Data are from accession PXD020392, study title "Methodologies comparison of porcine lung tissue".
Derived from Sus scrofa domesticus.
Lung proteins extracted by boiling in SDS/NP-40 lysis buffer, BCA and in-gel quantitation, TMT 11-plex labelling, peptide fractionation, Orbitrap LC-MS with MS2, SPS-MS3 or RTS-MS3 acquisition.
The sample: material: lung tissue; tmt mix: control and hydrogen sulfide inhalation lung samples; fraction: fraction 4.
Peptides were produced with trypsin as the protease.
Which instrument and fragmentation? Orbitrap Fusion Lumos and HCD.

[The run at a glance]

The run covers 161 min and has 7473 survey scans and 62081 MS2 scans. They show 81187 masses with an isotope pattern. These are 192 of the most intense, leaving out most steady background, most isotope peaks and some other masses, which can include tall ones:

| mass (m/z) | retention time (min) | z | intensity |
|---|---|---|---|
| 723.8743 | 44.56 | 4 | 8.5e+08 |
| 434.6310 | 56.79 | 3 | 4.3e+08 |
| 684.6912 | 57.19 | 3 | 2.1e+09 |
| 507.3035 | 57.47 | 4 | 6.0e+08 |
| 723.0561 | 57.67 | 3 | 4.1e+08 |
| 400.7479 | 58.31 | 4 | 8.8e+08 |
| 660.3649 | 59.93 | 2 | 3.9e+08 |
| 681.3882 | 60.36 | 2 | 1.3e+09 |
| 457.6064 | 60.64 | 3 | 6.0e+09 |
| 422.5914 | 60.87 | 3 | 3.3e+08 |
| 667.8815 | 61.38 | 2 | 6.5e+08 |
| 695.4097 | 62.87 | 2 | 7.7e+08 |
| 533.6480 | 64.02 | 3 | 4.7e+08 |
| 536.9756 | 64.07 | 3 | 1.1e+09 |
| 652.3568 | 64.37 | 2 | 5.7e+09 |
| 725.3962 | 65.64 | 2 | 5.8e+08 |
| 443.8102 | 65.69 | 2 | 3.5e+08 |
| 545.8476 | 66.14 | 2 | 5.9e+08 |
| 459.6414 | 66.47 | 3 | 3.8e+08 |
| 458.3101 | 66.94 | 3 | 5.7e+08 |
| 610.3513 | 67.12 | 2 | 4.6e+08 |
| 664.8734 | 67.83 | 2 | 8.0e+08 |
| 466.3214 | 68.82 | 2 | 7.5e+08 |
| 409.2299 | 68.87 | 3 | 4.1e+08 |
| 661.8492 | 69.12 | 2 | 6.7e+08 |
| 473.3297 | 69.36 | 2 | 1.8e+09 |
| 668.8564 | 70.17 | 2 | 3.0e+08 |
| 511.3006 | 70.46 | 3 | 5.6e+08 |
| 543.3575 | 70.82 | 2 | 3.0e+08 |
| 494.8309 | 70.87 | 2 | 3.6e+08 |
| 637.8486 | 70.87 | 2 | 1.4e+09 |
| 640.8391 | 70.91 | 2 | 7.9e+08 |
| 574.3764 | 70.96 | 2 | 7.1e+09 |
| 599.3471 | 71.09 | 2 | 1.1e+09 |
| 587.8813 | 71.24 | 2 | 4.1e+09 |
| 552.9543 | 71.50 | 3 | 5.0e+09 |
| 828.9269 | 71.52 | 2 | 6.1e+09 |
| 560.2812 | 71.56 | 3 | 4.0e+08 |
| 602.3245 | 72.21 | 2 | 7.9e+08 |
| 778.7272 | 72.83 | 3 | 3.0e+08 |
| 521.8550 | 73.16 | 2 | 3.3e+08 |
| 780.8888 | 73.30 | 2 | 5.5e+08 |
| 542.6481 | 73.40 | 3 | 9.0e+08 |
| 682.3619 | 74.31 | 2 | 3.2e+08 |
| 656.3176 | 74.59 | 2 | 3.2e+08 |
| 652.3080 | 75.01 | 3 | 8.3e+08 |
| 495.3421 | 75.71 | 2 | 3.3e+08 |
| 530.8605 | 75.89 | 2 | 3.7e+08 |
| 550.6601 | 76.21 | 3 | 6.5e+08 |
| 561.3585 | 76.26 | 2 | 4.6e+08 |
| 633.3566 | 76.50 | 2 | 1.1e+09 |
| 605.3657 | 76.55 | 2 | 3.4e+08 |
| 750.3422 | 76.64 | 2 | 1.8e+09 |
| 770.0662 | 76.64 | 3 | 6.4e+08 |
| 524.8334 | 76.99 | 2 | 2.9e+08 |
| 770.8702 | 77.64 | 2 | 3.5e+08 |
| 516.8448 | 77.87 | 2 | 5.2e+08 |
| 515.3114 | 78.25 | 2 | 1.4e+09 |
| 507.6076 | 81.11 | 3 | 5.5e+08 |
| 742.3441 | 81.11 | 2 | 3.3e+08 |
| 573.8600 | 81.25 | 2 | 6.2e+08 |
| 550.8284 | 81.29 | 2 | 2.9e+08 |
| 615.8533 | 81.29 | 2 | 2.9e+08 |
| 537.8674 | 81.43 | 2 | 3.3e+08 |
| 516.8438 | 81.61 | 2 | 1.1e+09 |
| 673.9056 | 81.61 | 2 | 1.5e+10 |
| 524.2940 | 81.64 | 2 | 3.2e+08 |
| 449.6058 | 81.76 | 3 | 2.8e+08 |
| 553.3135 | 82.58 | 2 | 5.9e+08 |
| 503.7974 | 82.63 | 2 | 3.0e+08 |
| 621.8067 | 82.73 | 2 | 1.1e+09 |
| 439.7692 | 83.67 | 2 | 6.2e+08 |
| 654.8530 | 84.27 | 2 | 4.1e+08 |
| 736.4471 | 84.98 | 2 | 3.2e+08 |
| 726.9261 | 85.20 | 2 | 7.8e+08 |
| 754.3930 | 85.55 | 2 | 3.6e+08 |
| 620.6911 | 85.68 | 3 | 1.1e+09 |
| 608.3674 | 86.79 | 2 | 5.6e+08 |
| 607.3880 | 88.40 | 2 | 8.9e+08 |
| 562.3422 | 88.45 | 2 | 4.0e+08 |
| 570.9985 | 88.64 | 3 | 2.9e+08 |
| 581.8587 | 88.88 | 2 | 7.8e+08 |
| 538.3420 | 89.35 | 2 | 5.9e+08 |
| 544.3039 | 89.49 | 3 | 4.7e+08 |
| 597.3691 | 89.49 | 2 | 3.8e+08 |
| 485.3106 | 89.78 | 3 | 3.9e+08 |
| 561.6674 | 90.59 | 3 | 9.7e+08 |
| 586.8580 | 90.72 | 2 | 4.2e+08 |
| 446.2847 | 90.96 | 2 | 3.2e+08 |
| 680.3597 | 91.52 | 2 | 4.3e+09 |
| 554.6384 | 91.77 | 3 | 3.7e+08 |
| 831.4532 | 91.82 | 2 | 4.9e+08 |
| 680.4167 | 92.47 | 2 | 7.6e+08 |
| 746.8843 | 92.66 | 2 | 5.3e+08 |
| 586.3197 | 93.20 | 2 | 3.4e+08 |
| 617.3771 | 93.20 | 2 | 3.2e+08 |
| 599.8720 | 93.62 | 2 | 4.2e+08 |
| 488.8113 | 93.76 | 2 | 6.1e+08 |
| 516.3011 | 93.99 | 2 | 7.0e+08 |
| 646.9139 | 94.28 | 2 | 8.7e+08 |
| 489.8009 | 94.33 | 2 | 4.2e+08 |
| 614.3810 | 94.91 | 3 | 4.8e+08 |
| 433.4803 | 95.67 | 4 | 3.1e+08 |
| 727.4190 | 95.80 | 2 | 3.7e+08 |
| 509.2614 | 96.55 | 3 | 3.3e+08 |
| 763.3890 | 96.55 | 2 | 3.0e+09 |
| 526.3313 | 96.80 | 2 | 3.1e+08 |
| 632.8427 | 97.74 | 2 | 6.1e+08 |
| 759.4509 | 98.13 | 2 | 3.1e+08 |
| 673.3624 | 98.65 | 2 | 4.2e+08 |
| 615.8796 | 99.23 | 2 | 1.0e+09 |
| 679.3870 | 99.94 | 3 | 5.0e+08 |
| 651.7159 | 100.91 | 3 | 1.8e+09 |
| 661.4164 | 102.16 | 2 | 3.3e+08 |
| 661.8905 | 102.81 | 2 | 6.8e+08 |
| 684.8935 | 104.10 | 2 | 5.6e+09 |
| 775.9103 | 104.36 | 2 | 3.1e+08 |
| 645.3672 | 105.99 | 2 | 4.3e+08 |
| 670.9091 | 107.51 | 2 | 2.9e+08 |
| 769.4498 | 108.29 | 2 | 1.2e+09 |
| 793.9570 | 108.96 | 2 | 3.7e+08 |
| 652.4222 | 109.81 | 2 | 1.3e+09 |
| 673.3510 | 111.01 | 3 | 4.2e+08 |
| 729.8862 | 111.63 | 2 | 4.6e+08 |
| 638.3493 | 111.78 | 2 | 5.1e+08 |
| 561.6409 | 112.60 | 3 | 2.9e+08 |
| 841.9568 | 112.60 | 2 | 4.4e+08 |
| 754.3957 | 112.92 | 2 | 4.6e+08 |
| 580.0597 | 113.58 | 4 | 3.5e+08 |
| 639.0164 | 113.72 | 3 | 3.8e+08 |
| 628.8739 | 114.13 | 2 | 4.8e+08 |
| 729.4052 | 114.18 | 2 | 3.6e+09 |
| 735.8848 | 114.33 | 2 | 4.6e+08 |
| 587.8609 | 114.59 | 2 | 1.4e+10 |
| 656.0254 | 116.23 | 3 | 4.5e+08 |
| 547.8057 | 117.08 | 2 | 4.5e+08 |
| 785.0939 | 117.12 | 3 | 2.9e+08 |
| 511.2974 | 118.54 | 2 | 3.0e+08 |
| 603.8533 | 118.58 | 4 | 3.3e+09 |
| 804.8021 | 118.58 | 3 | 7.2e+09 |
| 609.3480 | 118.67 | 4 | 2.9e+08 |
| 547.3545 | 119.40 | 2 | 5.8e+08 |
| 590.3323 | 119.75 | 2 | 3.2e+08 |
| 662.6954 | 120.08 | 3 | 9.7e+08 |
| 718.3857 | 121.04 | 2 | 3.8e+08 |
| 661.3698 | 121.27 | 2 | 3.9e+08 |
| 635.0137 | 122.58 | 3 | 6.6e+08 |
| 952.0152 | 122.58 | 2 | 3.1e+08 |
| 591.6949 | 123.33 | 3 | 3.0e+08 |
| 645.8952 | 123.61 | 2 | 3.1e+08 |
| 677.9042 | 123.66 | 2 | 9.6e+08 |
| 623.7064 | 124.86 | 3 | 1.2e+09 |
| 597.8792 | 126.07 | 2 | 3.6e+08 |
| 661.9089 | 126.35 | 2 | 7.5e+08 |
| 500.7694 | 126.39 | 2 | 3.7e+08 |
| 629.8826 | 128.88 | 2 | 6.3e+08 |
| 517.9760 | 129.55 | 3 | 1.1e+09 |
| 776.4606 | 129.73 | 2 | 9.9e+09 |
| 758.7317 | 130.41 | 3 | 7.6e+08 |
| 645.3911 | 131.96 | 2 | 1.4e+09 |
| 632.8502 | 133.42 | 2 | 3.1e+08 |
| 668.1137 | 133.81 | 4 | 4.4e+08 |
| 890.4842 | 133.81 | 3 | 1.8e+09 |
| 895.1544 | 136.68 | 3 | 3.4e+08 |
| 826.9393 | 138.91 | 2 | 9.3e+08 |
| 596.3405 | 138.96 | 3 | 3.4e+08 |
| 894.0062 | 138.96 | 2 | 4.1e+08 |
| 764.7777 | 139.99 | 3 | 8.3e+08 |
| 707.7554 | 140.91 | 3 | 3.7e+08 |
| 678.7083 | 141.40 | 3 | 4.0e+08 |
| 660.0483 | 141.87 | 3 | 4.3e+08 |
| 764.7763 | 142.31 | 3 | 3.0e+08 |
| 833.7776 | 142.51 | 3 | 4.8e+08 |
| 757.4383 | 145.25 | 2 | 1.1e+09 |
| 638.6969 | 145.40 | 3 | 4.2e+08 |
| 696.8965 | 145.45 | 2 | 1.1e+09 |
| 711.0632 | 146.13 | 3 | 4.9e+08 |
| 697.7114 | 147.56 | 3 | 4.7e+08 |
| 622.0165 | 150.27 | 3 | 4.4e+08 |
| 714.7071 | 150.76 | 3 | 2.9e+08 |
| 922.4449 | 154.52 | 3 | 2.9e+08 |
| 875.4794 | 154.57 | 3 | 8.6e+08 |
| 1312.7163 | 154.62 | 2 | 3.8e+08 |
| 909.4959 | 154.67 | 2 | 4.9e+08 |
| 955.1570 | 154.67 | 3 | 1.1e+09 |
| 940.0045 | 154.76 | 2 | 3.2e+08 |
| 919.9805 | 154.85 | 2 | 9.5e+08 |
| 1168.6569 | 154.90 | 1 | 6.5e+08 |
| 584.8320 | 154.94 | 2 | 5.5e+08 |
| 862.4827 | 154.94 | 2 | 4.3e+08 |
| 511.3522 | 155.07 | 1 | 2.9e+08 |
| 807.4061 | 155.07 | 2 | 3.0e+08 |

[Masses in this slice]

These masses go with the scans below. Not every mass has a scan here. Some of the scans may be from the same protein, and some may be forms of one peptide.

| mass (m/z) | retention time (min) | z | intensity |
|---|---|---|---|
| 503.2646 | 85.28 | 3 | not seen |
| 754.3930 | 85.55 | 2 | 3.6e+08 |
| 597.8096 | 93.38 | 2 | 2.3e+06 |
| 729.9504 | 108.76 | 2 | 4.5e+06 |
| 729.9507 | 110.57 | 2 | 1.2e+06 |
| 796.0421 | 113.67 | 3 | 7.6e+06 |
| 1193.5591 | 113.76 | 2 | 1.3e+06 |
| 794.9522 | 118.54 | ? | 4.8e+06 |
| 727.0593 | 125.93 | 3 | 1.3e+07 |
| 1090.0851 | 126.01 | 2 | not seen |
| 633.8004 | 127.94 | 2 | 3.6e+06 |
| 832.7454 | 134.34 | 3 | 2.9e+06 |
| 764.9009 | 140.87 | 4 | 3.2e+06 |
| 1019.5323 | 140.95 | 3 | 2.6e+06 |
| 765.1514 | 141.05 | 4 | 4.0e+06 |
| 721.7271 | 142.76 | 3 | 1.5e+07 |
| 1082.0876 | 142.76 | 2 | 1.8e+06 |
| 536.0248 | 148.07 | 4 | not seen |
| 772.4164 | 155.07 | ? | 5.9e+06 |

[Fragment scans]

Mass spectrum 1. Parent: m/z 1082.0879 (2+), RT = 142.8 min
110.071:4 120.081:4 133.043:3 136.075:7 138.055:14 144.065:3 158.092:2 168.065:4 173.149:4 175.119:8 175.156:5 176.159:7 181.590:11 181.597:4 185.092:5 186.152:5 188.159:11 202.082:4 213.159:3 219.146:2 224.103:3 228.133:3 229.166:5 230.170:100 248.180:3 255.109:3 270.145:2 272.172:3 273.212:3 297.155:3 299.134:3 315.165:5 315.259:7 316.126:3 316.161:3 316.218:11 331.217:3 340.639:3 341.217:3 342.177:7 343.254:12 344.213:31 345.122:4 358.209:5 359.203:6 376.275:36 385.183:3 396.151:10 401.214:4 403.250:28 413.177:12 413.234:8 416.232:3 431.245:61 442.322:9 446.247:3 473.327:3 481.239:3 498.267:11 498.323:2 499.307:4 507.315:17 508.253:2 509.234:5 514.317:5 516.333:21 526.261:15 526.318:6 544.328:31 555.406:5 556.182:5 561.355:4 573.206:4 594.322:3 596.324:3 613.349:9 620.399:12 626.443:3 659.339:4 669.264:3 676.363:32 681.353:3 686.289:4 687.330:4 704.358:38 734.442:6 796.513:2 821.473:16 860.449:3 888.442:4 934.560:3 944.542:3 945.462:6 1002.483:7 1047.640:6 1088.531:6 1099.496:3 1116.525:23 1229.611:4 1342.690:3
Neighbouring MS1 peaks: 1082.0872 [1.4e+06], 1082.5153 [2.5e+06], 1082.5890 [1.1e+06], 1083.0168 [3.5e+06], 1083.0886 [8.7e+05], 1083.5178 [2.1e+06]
Assignment: [+229.1629]-NSLC[+57.0215]PSGGNIISNLMK[+229.1629] [0.99]
Identified fragments:
* 376.28 = y_1
* 507.32 = y_2
* 620.40 = y_3
* 734.44 = y_4
* 821.47 = y_5
* 934.56 = y_6
* 1047.64 = y_7
* 344.21 = b_1
* 431.25 = b_2
* 544.33 = b_3
* 704.36 = b_4
* 888.44 = b_6
* 945.46 = b_7
* 1002.48 = b_8
* 1116.53 = b_9
* 1229.61 = b_10
* 1342.69 = b_11
* 413.23 = b_2-H2O
* 526.32 = b_3-H2O
* 687.33 = b_4-NH3
* 1099.50 = b_9-NH3
* 316.22 = a_1
* 403.25 = a_2
* 516.33 = a_3
* 676.36 = a_4
* 860.45 = a_6
* 1088.53 = a_9
* 185.09 = PS internal
* 202.08 = SN internal
* 228.13 = NI internal
* 297.16 = ISN-H2O internal
* 299.13 = PSGG internal
* 315.17 = ISN internal
* 316.13 = SGGN internal
* 341.22 = NII internal
* 342.18 = GGNI internal
* 345.12 = C[+57.0215]PS internal
* 413.18 = PSGGN internal
* 526.26 = PSGGNI internal
* 133.04 = imm C(cam)
* 230.17 = intact tag

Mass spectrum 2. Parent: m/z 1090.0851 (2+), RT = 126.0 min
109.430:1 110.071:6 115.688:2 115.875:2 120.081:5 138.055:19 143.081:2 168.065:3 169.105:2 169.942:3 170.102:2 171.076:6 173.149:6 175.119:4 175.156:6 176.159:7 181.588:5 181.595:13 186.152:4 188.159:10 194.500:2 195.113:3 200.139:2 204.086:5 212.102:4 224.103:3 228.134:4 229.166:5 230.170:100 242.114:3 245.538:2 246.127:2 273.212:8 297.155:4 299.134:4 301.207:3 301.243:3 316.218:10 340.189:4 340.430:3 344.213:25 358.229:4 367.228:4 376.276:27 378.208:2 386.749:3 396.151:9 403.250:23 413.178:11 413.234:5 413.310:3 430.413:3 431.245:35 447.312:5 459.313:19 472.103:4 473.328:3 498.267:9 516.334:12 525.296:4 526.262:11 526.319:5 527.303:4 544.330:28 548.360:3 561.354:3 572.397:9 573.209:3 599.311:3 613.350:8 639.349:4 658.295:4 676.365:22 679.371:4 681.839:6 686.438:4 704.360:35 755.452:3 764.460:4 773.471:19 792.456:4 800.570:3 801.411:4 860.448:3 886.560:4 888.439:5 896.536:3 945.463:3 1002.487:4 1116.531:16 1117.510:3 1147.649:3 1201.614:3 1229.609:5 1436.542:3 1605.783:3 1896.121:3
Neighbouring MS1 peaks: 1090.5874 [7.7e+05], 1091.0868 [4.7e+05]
Compared with scan 1, the neutral mass is about 15.99 Da heavier. The peaks in common include scan 1's b_3, b_4, b_6, b_7, b_8, b_9, b_10 and y_1.
Assignment: [+229.1629]-NSLC[+57.0215]PSGGNIISNLM[+15.9949]K[+229.1629] [0.99]
Identified fragments:
* 376.28 = y_1
* 344.21 = b_1
* 431.25 = b_2
* 544.33 = b_3
* 704.36 = b_4
* 801.41 = b_5
* 888.44 = b_6
* 945.46 = b_7
* 1002.49 = b_8
* 1116.53 = b_9
* 1229.61 = b_10
* 459.31 = y_2-CH4SO
* 572.40 = y_3-CH4SO
* 686.44 = y_4-CH4SO
* 773.47 = y_5-CH4SO
* 886.56 = y_6-CH4SO
* 413.23 = b_2-H2O
* 526.32 = b_3-H2O
* 527.30 = b_3-NH3
* 316.22 = a_1
* 403.25 = a_2
* 516.33 = a_3
* 676.37 = a_4
* 860.45 = a_6
* 1201.61 = a_10
* 224.10 = PSG-H2O internal
* 242.11 = PSG internal
* 299.13 = PSGG internal
* 413.18 = PSGGN internal
* 526.26 = PSGGNI internal
* 230.17 = intact tag
Apparently also in the isolation window: [+229.1629]-HTGPGILSM[+15.9949]ANAGPNTNGSQFFIC[+57.0215]TAK[+229.1629] (3+, m/z 1089.22): y_2 447.31, b_3 525.30, y_3 548.36, b_5 679.37, b_6 792.46

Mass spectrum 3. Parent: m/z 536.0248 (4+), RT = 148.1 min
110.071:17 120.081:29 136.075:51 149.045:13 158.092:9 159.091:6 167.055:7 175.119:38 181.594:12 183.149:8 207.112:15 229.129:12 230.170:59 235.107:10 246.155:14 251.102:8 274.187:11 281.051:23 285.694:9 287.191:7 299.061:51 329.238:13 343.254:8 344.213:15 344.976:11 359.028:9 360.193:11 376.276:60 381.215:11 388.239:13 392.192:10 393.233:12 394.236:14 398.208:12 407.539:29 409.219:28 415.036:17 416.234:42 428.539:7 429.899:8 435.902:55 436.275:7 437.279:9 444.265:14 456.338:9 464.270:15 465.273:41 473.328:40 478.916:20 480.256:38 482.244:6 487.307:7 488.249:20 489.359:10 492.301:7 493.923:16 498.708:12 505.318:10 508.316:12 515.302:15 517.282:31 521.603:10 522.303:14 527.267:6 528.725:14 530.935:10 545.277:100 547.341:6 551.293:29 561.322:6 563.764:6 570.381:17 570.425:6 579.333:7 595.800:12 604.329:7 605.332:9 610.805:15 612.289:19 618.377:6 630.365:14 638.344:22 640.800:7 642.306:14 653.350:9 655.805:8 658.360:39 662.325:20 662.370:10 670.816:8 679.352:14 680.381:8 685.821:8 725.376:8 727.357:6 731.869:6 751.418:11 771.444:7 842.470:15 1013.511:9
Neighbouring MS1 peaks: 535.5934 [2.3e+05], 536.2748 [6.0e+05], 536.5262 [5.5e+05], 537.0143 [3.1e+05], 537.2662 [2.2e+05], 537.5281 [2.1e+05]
Assignment: no peptide assigned

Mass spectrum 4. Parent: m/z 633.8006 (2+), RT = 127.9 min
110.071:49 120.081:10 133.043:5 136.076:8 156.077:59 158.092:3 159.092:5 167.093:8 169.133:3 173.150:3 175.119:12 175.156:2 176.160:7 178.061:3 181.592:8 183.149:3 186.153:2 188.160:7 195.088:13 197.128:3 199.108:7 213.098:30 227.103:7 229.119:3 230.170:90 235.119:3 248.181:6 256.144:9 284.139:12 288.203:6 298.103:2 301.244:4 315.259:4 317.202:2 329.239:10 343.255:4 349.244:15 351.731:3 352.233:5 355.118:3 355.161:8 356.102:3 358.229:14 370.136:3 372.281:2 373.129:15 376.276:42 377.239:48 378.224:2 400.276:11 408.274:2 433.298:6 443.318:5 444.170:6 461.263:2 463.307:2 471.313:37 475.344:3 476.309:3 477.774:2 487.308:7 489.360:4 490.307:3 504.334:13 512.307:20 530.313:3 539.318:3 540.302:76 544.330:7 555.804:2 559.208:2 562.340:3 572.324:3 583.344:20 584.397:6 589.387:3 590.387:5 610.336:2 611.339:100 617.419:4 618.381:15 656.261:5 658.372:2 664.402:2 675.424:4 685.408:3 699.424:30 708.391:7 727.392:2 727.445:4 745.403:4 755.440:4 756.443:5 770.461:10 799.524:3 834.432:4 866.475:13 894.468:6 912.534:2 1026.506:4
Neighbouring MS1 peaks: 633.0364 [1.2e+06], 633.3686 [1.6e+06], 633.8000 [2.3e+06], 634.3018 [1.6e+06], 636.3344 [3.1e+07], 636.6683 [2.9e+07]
Assignment: [+229.1629]-FYAPWC[+57.0215]GH [0.99]
Identified fragments:
* 156.08 = y_1
* 213.10 = y_2
* 373.13 = y_3
* 559.21 = y_4
* 656.26 = y_5
* 377.24 = b_1
* 540.30 = b_2
* 611.34 = b_3
* 708.39 = b_4
* 894.47 = b_5
* 195.09 = y_2-H2O
* 355.12 = y_3-H2O
* 349.24 = a_1
* 512.31 = a_2
* 583.34 = a_3
* 866.48 = a_5
* 256.14 = PW-CO internal
* 284.14 = PW internal
* 444.17 = PWC[+57.0215] internal
* 110.07 = imm H
* 120.08 = imm F
* 133.04 = imm C(cam)
* 136.08 = imm Y
* 159.09 = imm W
* 230.17 = intact tag

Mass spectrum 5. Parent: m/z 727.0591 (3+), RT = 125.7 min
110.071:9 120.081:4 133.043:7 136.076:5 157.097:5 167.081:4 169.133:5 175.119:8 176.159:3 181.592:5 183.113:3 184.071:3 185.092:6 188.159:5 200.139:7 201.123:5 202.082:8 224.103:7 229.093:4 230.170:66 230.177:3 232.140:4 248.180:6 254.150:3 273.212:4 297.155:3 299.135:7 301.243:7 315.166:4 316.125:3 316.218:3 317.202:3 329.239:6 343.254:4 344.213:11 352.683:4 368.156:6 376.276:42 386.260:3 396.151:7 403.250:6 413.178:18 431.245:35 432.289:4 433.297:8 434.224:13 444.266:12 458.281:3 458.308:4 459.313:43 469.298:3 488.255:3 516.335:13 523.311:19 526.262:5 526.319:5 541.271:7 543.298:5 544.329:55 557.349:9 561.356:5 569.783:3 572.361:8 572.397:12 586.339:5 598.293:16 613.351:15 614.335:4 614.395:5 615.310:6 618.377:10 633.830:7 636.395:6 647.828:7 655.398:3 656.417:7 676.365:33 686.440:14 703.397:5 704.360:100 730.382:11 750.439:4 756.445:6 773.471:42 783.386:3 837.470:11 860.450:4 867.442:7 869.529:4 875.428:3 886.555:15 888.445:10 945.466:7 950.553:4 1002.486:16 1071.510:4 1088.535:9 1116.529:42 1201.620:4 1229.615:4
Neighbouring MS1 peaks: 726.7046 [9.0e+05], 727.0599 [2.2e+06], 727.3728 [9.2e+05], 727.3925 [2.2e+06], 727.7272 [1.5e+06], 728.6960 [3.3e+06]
The same neutral mass as scan 2, at another charge and at about the same time. The peaks in common include that scan's b_3, b_4, b_6, b_7, b_8, b_9, b_10 and y_1.
Assignment: [+229.1629]-NSLC[+57.0215]PSGGNIISNLM[+15.9949]K[+229.1629] [0.99]
Identified fragments:
* 376.28 = y_1
* 523.31 = y_2
* 636.40 = y_3
* 750.44 = y_4
* 837.47 = y_5
* 950.55 = y_6
* 344.21 = b_1
* 431.25 = b_2
* 544.33 = b_3
* 704.36 = b_4
* 888.45 = b_6
* 945.47 = b_7
* 1002.49 = b_8
* 1116.53 = b_9
* 1229.62 = b_10
* 459.31 = y_2-CH4SO
* 572.40 = y_3-CH4SO
* 686.44 = y_4-CH4SO
* 773.47 = y_5-CH4SO
* 886.56 = y_6-CH4SO
* 526.32 = b_3-H2O
* 316.22 = a_1
* 403.25 = a_2
* 516.34 = a_3
* 676.37 = a_4
* 860.45 = a_6
* 1088.54 = a_9
* 1201.62 = a_10
* 184.07 = SGG-H2O internal
* 202.08 = SGG internal
* 229.09 = GGN internal
* 297.16 = ISN-H2O internal
* 299.14 = PSGG internal
* 315.17 = ISN internal
* 316.13 = SGGN internal
* 413.18 = PSGGN internal
* 526.26 = PSGGNI internal
* 133.04 = imm C(cam)
* 230.17 = intact tag

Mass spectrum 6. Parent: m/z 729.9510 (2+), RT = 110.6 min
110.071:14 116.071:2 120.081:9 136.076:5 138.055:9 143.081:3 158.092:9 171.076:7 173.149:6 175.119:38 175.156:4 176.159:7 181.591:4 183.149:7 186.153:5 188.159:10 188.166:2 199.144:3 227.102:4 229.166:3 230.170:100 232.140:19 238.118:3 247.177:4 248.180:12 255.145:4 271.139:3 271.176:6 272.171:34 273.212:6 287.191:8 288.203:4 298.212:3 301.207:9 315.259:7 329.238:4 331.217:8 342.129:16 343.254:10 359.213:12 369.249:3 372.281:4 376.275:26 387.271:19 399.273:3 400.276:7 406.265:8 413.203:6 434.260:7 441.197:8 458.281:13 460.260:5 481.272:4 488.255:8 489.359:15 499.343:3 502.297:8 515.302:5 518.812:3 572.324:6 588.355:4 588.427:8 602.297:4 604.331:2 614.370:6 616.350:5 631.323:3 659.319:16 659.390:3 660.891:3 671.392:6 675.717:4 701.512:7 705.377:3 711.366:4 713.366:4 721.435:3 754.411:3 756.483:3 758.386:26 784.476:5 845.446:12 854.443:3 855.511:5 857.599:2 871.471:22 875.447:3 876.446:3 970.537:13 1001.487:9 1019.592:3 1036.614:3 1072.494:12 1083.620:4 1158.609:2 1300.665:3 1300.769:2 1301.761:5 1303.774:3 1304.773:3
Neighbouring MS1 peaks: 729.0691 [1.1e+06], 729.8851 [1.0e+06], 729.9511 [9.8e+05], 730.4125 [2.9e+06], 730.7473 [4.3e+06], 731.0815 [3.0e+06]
Assignment: [+229.1629]-EENGVLVLK[+229.1629] [0.99]
Identified fragments:
* 376.28 = y_1
* 489.36 = y_2
* 588.43 = y_3
* 701.51 = y_4
* 857.60 = y_6
* 359.21 = b_1
* 488.26 = b_2
* 602.30 = b_3
* 659.32 = b_4
* 758.39 = b_5
* 871.47 = b_6
* 970.54 = b_7
* 1083.62 = b_8
* 854.44 = b_6-NH3
* 331.22 = a_1
* 460.26 = a_2
* 631.32 = a_4
* 721.44 = prec-NH3^2+
* 271.14 = NGV internal
* 369.25 = GVLV internal
* 230.17 = intact tag

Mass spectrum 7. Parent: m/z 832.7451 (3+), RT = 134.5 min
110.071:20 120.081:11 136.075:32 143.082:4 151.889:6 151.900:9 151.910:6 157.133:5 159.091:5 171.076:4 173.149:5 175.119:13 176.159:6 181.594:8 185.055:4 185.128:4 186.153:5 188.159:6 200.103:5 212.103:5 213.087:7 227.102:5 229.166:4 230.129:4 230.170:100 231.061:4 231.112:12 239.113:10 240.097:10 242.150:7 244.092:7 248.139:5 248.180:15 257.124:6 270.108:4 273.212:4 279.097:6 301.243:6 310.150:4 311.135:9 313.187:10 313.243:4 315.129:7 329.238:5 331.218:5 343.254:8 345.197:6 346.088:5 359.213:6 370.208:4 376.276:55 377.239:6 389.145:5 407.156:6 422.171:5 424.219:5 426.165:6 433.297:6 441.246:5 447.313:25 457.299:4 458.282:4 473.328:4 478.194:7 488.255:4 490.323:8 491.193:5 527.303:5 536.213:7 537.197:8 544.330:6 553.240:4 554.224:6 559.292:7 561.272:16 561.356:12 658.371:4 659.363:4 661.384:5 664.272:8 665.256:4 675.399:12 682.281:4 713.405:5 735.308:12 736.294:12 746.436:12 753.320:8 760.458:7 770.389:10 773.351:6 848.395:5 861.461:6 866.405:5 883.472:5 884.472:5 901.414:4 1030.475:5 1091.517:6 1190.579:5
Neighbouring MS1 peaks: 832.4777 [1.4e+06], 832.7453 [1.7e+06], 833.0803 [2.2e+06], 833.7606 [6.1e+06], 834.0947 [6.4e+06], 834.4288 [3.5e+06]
Assignment: QFYDQALQQAIVDDDANNAK[+229.1629] [0.99]
Identified fragments:
* 376.28 = y_1
* 447.31 = y_2
* 561.36 = y_3
* 675.40 = y_4
* 746.44 = y_5
* 861.46 = y_6
* 1091.52 = y_8
* 1190.58 = y_9
* 554.22 = b_4
* 682.28 = b_5
* 753.32 = b_6
* 866.41 = b_7
* 544.33 = y_3-NH3
* 658.37 = y_4-NH3
* 422.17 = b_3-NH3
* 536.21 = b_4-H2O
* 537.20 = b_4-NH3
* 664.27 = b_5-H2O
* 665.26 = b_5-NH3
* 735.31 = b_6-H2O
* 736.29 = b_6-NH3
* 848.40 = b_7-H2O
* 248.14 = a_2
* 313.19 = QAL internal
* 315.13 = DQA internal
* 346.09 = DDD internal
* 370.21 = LQQ internal
* 407.16 = YDQ internal
* 426.17 = FYD internal
* 441.25 = QALQ internal
* 478.19 = YDQA internal
* 120.08 = imm F
* 136.08 = imm Y
* 230.17 = intact tag

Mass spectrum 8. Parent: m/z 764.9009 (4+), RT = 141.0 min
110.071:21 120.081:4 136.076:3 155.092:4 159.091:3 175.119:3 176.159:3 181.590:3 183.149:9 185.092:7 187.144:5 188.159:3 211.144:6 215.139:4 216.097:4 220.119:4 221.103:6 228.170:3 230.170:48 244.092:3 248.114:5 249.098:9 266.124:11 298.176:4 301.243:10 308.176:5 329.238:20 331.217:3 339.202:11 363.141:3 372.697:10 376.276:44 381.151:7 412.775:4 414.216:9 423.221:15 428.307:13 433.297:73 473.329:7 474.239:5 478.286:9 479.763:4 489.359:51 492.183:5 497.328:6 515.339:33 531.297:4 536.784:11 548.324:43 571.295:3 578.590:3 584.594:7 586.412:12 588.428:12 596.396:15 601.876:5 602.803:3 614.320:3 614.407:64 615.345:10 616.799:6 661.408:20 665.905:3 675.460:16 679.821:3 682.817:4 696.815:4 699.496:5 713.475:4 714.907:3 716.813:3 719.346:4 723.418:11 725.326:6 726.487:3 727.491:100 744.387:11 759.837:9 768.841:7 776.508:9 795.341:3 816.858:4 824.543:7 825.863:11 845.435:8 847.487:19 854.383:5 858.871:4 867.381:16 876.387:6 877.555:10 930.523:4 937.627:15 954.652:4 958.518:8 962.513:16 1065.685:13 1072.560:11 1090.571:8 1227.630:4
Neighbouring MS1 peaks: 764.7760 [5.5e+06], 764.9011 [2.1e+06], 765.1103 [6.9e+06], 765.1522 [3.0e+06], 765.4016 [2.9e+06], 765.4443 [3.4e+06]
Assignment: [+229.1629]-TFHETLNC[+57.0215]C[+57.0215]GSNTLTTLTTSVLK[+229.1629] [0.99]
Identified fragments:
* 376.28 = y_1
* 489.36 = y_2
* 588.43 = y_3
* 675.46 = y_4
* 776.51 = y_5
* 877.56 = y_6
* 331.22 = b_1
* 478.29 = b_2
* 615.35 = b_3
* 308.18 = b_3^2+
* 744.39 = b_4
* 372.70 = b_4^2+
* 845.44 = b_5
* 423.22 = b_5^2+
* 958.52 = b_6
* 479.76 = b_6^2+
* 1072.56 = b_7
* 536.78 = b_7^2+
* 616.80 = b_8^2+
* 696.82 = b_9^2+
* 725.33 = b_10^2+
* 768.84 = b_11^2+
* 825.86 = b_12^2+
* 876.39 = b_13^2+
* 414.22 = b_5-H2O^2+
* 716.81 = b_10-NH3^2+
* 759.84 = b_11-H2O^2+
* 816.86 = b_12-H2O^2+
* 867.38 = b_13-H2O^2+
* 930.52 = a_6
* 110.07 = imm H
* 120.08 = imm F
* 230.17 = intact tag

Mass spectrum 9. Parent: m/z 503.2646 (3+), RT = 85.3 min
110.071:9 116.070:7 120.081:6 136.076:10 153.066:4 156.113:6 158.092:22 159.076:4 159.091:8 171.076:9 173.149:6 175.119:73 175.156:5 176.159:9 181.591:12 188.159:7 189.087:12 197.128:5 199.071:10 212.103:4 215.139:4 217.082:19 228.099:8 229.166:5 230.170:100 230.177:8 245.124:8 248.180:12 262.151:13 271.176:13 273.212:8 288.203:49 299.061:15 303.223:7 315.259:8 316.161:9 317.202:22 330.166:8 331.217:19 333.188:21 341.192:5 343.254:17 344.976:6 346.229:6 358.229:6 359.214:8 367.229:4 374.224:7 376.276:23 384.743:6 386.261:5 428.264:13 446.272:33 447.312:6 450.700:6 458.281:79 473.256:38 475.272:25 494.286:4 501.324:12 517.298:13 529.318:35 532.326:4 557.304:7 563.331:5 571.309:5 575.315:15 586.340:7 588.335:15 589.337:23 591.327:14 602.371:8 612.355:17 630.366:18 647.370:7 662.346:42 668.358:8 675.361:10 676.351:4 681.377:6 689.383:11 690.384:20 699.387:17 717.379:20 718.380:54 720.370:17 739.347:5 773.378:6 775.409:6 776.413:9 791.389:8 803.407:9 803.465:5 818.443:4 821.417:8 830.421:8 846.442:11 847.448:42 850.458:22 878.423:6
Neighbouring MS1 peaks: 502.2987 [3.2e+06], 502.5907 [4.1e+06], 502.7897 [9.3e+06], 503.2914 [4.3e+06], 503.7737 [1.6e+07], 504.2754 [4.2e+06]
Assignment: [+229.1629]-IDATSESELASR [0.99]
Identified fragments:
* 175.12 = y_1
* 262.15 = y_2
* 333.19 = y_3
* 446.27 = y_4
* 575.32 = y_5
* 662.35 = y_6
* 791.39 = y_7
* 878.42 = y_8
* 343.25 = b_1
* 458.28 = b_2
* 529.32 = b_3
* 630.37 = b_4
* 846.44 = b_6
* 158.09 = y_1-NH3
* 245.12 = y_2-NH3
* 316.16 = y_3-NH3
* 428.26 = y_4-H2O
* 557.30 = y_5-H2O
* 773.38 = y_7-H2O
* 612.36 = b_4-H2O
* 699.39 = b_5-H2O
* 315.26 = a_1
* 501.32 = a_3
* 602.37 = a_4
* 818.44 = a_6
* 330.17 = SEL internal
* 230.17 = intact tag

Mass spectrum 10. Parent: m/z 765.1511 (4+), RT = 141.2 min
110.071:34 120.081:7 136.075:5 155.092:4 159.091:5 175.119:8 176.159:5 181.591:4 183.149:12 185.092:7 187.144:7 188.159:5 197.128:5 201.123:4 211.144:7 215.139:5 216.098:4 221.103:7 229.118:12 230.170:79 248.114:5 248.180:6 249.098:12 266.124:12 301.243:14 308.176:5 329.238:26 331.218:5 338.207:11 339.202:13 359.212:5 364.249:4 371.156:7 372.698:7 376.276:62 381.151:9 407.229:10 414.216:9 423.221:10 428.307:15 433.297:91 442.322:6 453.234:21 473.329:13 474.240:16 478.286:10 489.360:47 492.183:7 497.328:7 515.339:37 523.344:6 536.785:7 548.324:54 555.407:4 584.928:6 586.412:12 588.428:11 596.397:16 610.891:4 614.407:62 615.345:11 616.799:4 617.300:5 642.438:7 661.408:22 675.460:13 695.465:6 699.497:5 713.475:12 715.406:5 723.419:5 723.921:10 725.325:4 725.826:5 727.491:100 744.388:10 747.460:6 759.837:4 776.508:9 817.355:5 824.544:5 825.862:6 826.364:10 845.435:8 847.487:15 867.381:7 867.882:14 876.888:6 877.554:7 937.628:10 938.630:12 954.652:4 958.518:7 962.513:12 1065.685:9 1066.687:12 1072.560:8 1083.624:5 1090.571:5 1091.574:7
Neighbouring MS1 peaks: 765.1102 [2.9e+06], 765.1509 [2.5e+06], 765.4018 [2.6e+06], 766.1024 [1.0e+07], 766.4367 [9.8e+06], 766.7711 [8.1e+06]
Assignment: [+229.1629]-TFHETLNC[+57.0215]C[+57.0215]GSNTLTTLTTSVLK[+229.1629] with an M+1 precursor [0.99]
Identified fragments:
* 376.28 = y_1
* 489.36 = y_2
* 588.43 = y_3
* 675.46 = y_4
* 776.51 = y_5
* 877.55 = y_6
* 331.22 = b_1
* 478.29 = b_2
* 615.35 = b_3
* 308.18 = b_3^2+
* 744.39 = b_4
* 372.70 = b_4^2+
* 845.44 = b_5
* 423.22 = b_5^2+
* 958.52 = b_6
* 1072.56 = b_7
* 536.79 = b_7^2+
* 616.80 = b_8^2+
* 725.33 = b_10^2+
* 825.86 = b_12^2+
* 414.22 = b_5-H2O^2+
* 759.84 = b_11-H2O^2+
* 817.36 = b_12-NH3^2+
* 867.38 = b_13-H2O^2+
* 110.07 = imm H
* 120.08 = imm F
* 230.17 = intact tag
* 617.30 = b_8^2+ 13C
* 725.83 = b_10^2+ 13C
* 826.36 = b_12^2+ 13C
* 867.88 = b_13-H2O^2+ 13C

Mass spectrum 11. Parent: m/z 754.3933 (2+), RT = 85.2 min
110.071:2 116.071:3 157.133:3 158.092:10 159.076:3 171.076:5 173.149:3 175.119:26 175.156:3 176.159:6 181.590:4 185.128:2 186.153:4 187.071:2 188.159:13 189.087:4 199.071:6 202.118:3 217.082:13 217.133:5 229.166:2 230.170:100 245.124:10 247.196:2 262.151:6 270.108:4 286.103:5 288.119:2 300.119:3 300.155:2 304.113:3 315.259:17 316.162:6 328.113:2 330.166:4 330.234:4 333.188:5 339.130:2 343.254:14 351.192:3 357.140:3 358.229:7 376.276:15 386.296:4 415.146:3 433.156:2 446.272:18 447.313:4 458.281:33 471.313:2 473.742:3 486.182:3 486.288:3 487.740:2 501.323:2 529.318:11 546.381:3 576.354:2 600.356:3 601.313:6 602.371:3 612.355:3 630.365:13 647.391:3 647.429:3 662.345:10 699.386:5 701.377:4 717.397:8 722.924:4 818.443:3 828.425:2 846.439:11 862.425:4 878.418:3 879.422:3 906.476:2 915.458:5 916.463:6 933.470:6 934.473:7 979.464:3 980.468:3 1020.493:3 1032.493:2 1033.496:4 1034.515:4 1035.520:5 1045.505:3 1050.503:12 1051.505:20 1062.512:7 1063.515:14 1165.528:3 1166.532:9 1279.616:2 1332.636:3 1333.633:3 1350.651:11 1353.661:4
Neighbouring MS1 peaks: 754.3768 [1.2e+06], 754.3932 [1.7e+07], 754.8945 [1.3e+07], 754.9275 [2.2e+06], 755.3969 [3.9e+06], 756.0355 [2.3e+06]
Same neutral mass as scan 9, in a different charge state and at about the same time. Recurring here: that scan's b_4, b_6, y_1, y_2, y_3, y_4, y_6 and y_8.
Assignment: [+229.1629]-IDATSESELASR [0.99]
Identified fragments:
* 175.12 = y_1
* 262.15 = y_2
* 333.19 = y_3
* 446.27 = y_4
* 662.35 = y_6
* 878.42 = y_8
* 979.46 = y_9
* 1050.50 = y_10
* 1165.53 = y_11
* 343.25 = b_1
* 458.28 = b_2
* 529.32 = b_3
* 630.37 = b_4
* 717.40 = b_5
* 846.44 = b_6
* 933.47 = b_7
* 1062.51 = b_8
* 158.09 = y_1-NH3
* 245.12 = y_2-NH3
* 316.16 = y_3-NH3
* 1032.49 = y_10-H2O
* 612.36 = b_4-H2O
* 699.39 = b_5-H2O
* 828.43 = b_6-H2O
* 915.46 = b_7-H2O
* 315.26 = a_1
* 501.32 = a_3
* 602.37 = a_4
* 818.44 = a_6
* 1034.52 = a_8
* 270.11 = DAT-H2O internal
* 286.10 = SES-H2O internal
* 288.12 = DAT internal
* 304.11 = SES internal
* 330.17 = SEL internal
* 433.16 = SESE internal
* 230.17 = intact tag
* 934.47 = b_7 13C
* 980.47 = y_9 13C
* 1035.52 = a_8 13C

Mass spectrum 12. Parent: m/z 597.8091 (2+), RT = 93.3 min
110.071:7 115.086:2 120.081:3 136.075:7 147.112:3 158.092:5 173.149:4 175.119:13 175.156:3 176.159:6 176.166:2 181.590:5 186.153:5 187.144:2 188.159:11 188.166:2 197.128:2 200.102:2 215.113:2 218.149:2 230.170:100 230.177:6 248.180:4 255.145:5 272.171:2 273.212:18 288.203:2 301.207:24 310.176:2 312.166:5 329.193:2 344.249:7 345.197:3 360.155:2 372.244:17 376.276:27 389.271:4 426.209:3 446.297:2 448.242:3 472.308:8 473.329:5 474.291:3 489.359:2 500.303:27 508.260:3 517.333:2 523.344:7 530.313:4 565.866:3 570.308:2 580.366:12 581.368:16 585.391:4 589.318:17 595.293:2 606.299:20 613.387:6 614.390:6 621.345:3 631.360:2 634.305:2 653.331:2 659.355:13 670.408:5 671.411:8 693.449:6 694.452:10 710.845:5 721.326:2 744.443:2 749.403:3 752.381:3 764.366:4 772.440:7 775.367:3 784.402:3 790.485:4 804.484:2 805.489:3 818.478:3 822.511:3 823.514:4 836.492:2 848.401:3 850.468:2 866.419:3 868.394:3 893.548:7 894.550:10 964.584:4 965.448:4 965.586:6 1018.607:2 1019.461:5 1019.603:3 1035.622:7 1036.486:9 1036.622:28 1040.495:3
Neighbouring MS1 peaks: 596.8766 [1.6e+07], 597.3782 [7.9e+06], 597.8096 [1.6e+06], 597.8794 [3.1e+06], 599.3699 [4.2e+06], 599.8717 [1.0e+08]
Assignment: [+229.1629]-PFDYNGPR [0.90]
Identified fragments:
* 175.12 = y_1
* 272.17 = y_2
* 329.19 = y_3
* 606.30 = y_5
* 721.33 = y_6
* 868.39 = y_7
* 474.29 = b_2
* 589.32 = b_3
* 752.38 = b_4
* 866.42 = b_5
* 158.09 = y_1-NH3
* 255.15 = y_2-NH3
* 312.17 = y_3-NH3
* 426.21 = y_4-NH3
* 446.30 = a_2
* 120.08 = imm F
* 136.08 = imm Y
* 230.17 = intact tag

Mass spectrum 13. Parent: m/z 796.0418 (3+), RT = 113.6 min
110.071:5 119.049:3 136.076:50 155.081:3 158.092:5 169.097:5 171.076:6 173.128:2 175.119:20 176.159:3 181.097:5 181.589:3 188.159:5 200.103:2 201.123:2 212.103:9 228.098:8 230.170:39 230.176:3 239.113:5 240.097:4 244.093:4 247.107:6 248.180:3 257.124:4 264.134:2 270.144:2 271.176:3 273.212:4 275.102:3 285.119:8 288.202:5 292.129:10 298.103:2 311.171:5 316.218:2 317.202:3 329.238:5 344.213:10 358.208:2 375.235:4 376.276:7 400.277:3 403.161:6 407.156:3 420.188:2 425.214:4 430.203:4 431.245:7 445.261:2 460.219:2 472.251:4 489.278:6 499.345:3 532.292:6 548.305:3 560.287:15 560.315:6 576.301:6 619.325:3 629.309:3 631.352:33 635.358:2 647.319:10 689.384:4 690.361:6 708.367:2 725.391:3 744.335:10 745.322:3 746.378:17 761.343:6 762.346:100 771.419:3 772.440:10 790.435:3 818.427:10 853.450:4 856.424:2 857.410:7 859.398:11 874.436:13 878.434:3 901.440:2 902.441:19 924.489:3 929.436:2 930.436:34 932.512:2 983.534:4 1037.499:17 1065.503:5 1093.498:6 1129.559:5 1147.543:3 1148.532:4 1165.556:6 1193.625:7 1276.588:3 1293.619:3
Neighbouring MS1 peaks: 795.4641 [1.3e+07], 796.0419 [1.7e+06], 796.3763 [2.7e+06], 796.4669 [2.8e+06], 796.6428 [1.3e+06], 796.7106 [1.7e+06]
Assignment: [+229.1629]-NSESDPAYQQYQDAANSLR [0.99]
Identified fragments:
* 175.12 = y_1
* 288.20 = y_2
* 375.24 = y_3
* 489.28 = y_4
* 560.32 = y_5
* 631.35 = y_6
* 746.38 = y_7
* 874.44 = y_8
* 1037.50 = y_9
* 1165.56 = y_10
* 1293.62 = y_11
* 344.21 = b_1
* 431.25 = b_2
* 560.29 = b_3
* 647.32 = b_4
* 762.35 = b_5
* 859.40 = b_6
* 930.44 = b_7
* 1093.50 = b_8
* 158.09 = y_1-NH3
* 271.18 = y_2-NH3
* 358.21 = y_3-NH3
* 472.25 = y_4-NH3
* 856.42 = y_8-H2O
* 857.41 = y_8-NH3
* 1147.54 = y_10-H2O
* 1148.53 = y_10-NH3
* 1276.59 = y_11-NH3
* 629.31 = b_4-H2O
* 744.34 = b_5-H2O
* 745.32 = b_5-NH3
* 316.22 = a_1
* 532.29 = a_3
* 619.33 = a_4
* 902.44 = a_7
* 1065.50 = a_8
* 169.10 = PA internal
* 173.13 = SL-CO internal
* 201.12 = SL internal
* 244.09 = QD internal
* 257.12 = QQ internal
* 264.13 = YQ-CO internal
* 292.13 = YQ internal
* 407.16 = YQD internal
* 420.19 = YQQ internal
* 460.22 = PAYQ internal
* 136.08 = imm Y
* 230.17 = intact tag

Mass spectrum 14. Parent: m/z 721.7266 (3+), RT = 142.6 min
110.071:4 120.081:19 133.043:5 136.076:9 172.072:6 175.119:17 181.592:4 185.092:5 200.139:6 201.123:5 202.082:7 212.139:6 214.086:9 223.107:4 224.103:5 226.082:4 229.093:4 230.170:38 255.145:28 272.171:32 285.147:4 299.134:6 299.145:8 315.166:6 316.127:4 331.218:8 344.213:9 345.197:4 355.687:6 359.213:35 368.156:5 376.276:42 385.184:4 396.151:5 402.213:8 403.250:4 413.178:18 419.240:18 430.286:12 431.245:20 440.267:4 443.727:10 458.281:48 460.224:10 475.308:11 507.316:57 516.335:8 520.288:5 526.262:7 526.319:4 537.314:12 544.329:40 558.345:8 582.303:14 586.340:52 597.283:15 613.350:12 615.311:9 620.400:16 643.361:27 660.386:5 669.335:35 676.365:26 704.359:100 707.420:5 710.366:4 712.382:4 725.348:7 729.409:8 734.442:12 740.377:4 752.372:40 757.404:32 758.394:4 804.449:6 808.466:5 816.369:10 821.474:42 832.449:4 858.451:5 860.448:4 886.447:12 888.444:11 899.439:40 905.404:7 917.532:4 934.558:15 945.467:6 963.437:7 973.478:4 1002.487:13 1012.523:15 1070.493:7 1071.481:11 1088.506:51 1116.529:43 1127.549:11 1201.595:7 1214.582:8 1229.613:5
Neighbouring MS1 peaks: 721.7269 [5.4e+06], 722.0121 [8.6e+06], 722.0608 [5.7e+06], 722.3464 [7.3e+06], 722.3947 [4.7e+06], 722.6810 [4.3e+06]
Same neutral mass as scan 1, in a different charge state and at about the same time. Recurring here: scan 1's b_9, b_10, y_1, y_2, y_3, y_4, y_5 and y_6.
Assignment: [+229.1629]-NSLC[+57.0215]PSGGNIISNLMK[+229.1629] [0.99]
Identified fragments:
* 376.28 = y_1
* 507.32 = y_2
* 620.40 = y_3
* 734.44 = y_4
* 821.47 = y_5
* 934.56 = y_6
* 344.21 = b_1
* 431.25 = b_2
* 544.33 = b_3
* 704.36 = b_4
* 888.44 = b_6
* 945.47 = b_7
* 1002.49 = b_8
* 1116.53 = b_9
* 1229.61 = b_10
* 359.21 = y_4-NH3^2+
* 804.45 = y_5-NH3
* 917.53 = y_6-NH3
* 858.45 = y_14-NH3^2+
* 526.32 = b_3-H2O
* 403.25 = a_2
* 516.34 = a_3
* 676.37 = a_4
* 860.45 = a_6
* 202.08 = SGG internal
* 229.09 = GGN internal
* 299.13 = PSGG internal
* 315.17 = ISN internal
* 316.13 = SGGN internal
* 413.18 = PSGGN internal
* 526.26 = PSGGNI internal
* 133.04 = imm C(cam)
* 230.17 = intact tag
Apparently also in the isolation window: [+229.1629]-EVQGNESDLFM[+15.9949]SYFPR (3+, m/z 722.01): y_1 175.12, y_2 272.17, y_3 419.24, b_2 458.28, y_4 582.30, b_3 586.34, b_4 643.36, y_5 669.34, b_5 757.40, y_6 816.37, b_6 886.45, y_7 963.44, b_7 973.48, b_8 1088.51, b_9 1201.60

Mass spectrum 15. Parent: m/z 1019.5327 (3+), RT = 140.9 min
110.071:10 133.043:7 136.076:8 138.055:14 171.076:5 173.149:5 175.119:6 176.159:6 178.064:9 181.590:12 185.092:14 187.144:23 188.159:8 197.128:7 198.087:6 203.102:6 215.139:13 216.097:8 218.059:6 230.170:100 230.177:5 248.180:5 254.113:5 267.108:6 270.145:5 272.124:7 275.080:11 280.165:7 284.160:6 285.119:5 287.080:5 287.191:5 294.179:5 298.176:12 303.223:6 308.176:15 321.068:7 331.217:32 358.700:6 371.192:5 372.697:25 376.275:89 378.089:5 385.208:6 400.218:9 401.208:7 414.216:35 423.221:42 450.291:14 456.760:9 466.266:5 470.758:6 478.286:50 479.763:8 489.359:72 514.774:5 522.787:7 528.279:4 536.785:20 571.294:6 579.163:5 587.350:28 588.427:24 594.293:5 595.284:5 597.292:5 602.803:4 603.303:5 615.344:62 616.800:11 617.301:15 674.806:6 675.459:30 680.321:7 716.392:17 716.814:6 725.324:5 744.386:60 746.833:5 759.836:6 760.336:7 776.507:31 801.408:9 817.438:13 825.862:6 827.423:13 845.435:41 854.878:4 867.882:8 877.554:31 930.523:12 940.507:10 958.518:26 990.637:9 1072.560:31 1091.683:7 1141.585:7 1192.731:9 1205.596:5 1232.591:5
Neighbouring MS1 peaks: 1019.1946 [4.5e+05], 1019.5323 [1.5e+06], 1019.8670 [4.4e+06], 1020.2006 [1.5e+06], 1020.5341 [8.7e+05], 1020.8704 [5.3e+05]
The same neutral mass as scan 8, in a different charge state and at about the same time. Recurring here: scan 8's b_10^2+, b_12^2+, y_1, y_2, y_3, y_4, y_5 and y_6.
Assignment: [+229.1629]-TFHETLNC[+57.0215]C[+57.0215]GSNTLTTLTTSVLK[+229.1629] [0.99]
Identified fragments:
* 376.28 = y_1
* 489.36 = y_2
* 588.43 = y_3
* 675.46 = y_4
* 776.51 = y_5
* 877.55 = y_6
* 990.64 = y_7
* 1091.68 = y_8
* 1192.73 = y_9
* 331.22 = b_1
* 478.29 = b_2
* 615.34 = b_3
* 308.18 = b_3^2+
* 744.39 = b_4
* 372.70 = b_4^2+
* 845.44 = b_5
* 423.22 = b_5^2+
* 958.52 = b_6
* 479.76 = b_6^2+
* 1072.56 = b_7
* 536.79 = b_7^2+
* 1232.59 = b_8
* 616.80 = b_8^2+
* 725.32 = b_10^2+
* 825.86 = b_12^2+
* 827.42 = b_5-H2O
* 414.22 = b_5-H2O^2+
* 940.51 = b_6-H2O
* 470.76 = b_6-H2O^2+
* 716.81 = b_10-NH3^2+
* 759.84 = b_11-H2O^2+
* 303.22 = a_1
* 450.29 = a_2
* 587.35 = a_3
* 716.39 = a_4
* 817.44 = a_5
* 930.52 = a_6
* 185.09 = TT-H2O internal
* 187.14 = TL-CO internal
* 197.13 = TL-H2O internal
* 198.09 = NT-H2O internal
* 203.10 = TT internal
* 215.14 = TL internal
* 216.10 = NT internal
* 218.06 = C[+57.0215]G internal
* 267.11 = HE internal
* 275.08 = NC[+57.0215] internal
* 321.07 = C[+57.0215]C[+57.0215] internal
* 378.09 = C[+57.0215]C[+57.0215]G internal
* 110.07 = imm H
* 133.04 = imm C(cam)
* 230.17 = intact tag
* 617.30 = b_8^2+ 13C
* 760.34 = b_11-H2O^2+ 13C

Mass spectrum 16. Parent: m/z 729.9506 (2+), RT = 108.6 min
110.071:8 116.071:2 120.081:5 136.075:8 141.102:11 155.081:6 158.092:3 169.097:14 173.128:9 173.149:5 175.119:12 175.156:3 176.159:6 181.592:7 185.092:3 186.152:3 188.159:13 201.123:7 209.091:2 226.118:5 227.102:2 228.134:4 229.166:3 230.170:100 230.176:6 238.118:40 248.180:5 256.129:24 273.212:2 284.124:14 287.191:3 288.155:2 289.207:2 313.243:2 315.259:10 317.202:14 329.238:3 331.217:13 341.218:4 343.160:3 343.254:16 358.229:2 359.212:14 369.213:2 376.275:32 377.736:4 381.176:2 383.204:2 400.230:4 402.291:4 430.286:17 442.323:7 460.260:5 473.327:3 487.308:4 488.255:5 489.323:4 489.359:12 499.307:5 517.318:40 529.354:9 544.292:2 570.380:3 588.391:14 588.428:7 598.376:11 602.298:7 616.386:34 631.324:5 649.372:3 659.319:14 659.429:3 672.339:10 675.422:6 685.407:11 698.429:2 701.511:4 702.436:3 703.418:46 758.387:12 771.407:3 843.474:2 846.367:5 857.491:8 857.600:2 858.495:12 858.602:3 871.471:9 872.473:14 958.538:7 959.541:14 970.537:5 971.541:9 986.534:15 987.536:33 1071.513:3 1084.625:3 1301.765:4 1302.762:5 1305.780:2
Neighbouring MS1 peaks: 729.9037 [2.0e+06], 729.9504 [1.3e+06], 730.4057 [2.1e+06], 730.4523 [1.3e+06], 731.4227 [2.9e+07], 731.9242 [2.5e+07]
The same precursor as scan 6, but 2 min earlier. Recurring here: that scan's b_5, b_6, b_7, y_1, y_2, y_3, y_4 and y_6.
Assignment: [+229.1629]-EENGVLVLK[+229.1629] [0.99]
Identified fragments:
* 376.28 = y_1
* 489.36 = y_2
* 588.43 = y_3
* 701.51 = y_4
* 857.60 = y_6
* 359.21 = b_1
* 488.26 = b_2
* 602.30 = b_3
* 659.32 = b_4
* 758.39 = b_5
* 871.47 = b_6
* 970.54 = b_7
* 331.22 = a_1
* 460.26 = a_2
* 631.32 = a_4
* 843.47 = a_6
* 230.17 = intact tag

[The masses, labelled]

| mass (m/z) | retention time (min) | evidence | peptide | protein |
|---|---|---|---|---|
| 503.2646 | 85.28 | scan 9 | [+229.1629]-IDATSESELASR | Protein disulfide-isomerase (A0A8D0U721) |
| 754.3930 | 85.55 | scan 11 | [+229.1629]-IDATSESELASR | Protein disulfide-isomerase (A0A8D0U721) |
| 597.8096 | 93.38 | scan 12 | [+229.1629]-PFDYNGPR | Protein disulfide-isomerase (A0A8D0U721) |
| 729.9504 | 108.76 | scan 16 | [+229.1629]-EENGVLVLK[+229.1629] | Protein disulfide-isomerase (A0A8D0U721) |
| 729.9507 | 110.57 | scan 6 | [+229.1629]-EENGVLVLK[+229.1629] | Protein disulfide-isomerase (A0A8D0U721) |
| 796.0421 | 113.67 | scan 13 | [+229.1629]-NSESDPAYQQYQDAANSLR | Protein disulfide-isomerase (A0A8D0U721) |
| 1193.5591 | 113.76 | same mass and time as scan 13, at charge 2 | [+229.1629]-NSESDPAYQQYQDAANSLR | Protein disulfide-isomerase (A0A8D0U721) |
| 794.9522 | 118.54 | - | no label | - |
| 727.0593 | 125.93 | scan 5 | [+229.1629]-NSLC[+57.0215]PSGGNIISNLM[+15.9949]K[+229.1629] | CD81 |
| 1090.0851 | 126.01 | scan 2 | [+229.1629]-NSLC[+57.0215]PSGGNIISNLM[+15.9949]K[+229.1629] | CD81 |
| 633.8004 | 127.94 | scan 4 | [+229.1629]-FYAPWC[+57.0215]GH | Protein disulfide-isomerase (A0A8D0U721) |
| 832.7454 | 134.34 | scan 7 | QFYDQALQQAIVDDDANNAK[+229.1629] | CD81 |
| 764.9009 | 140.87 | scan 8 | [+229.1629]-TFHETLNC[+57.0215]C[+57.0215]GSNTLTTLTTSVLK[+229.1629] | CD81 |
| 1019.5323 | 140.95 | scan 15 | [+229.1629]-TFHETLNC[+57.0215]C[+57.0215]GSNTLTTLTTSVLK[+229.1629] | CD81 |
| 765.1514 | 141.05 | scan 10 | [+229.1629]-TFHETLNC[+57.0215]C[+57.0215]GSNTLTTLTTSVLK[+229.1629] with an M+1 precursor | CD81 |
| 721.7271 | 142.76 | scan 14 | [+229.1629]-NSLC[+57.0215]PSGGNIISNLMK[+229.1629] | CD81 |
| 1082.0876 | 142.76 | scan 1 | [+229.1629]-NSLC[+57.0215]PSGGNIISNLMK[+229.1629] | CD81 |
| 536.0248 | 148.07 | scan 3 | no label | - |
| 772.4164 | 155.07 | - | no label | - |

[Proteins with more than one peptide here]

- Scans 1, 2, 5, 7, 8, 10, 14 and 15: 3 peptides of Tetraspanin (CD81, A0A0B8RTU9). These scans cover residues 125-144 and 149-187 of its 236 residues.
- Scans 4, 6, 9, 11, 12, 13 and 16: 5 peptides of Protein disulfide-isomerase (A0A8D0U721). These scans cover residues 106-114, 132-139, 166-177, 309-316 and 359-377 of its 691 residues.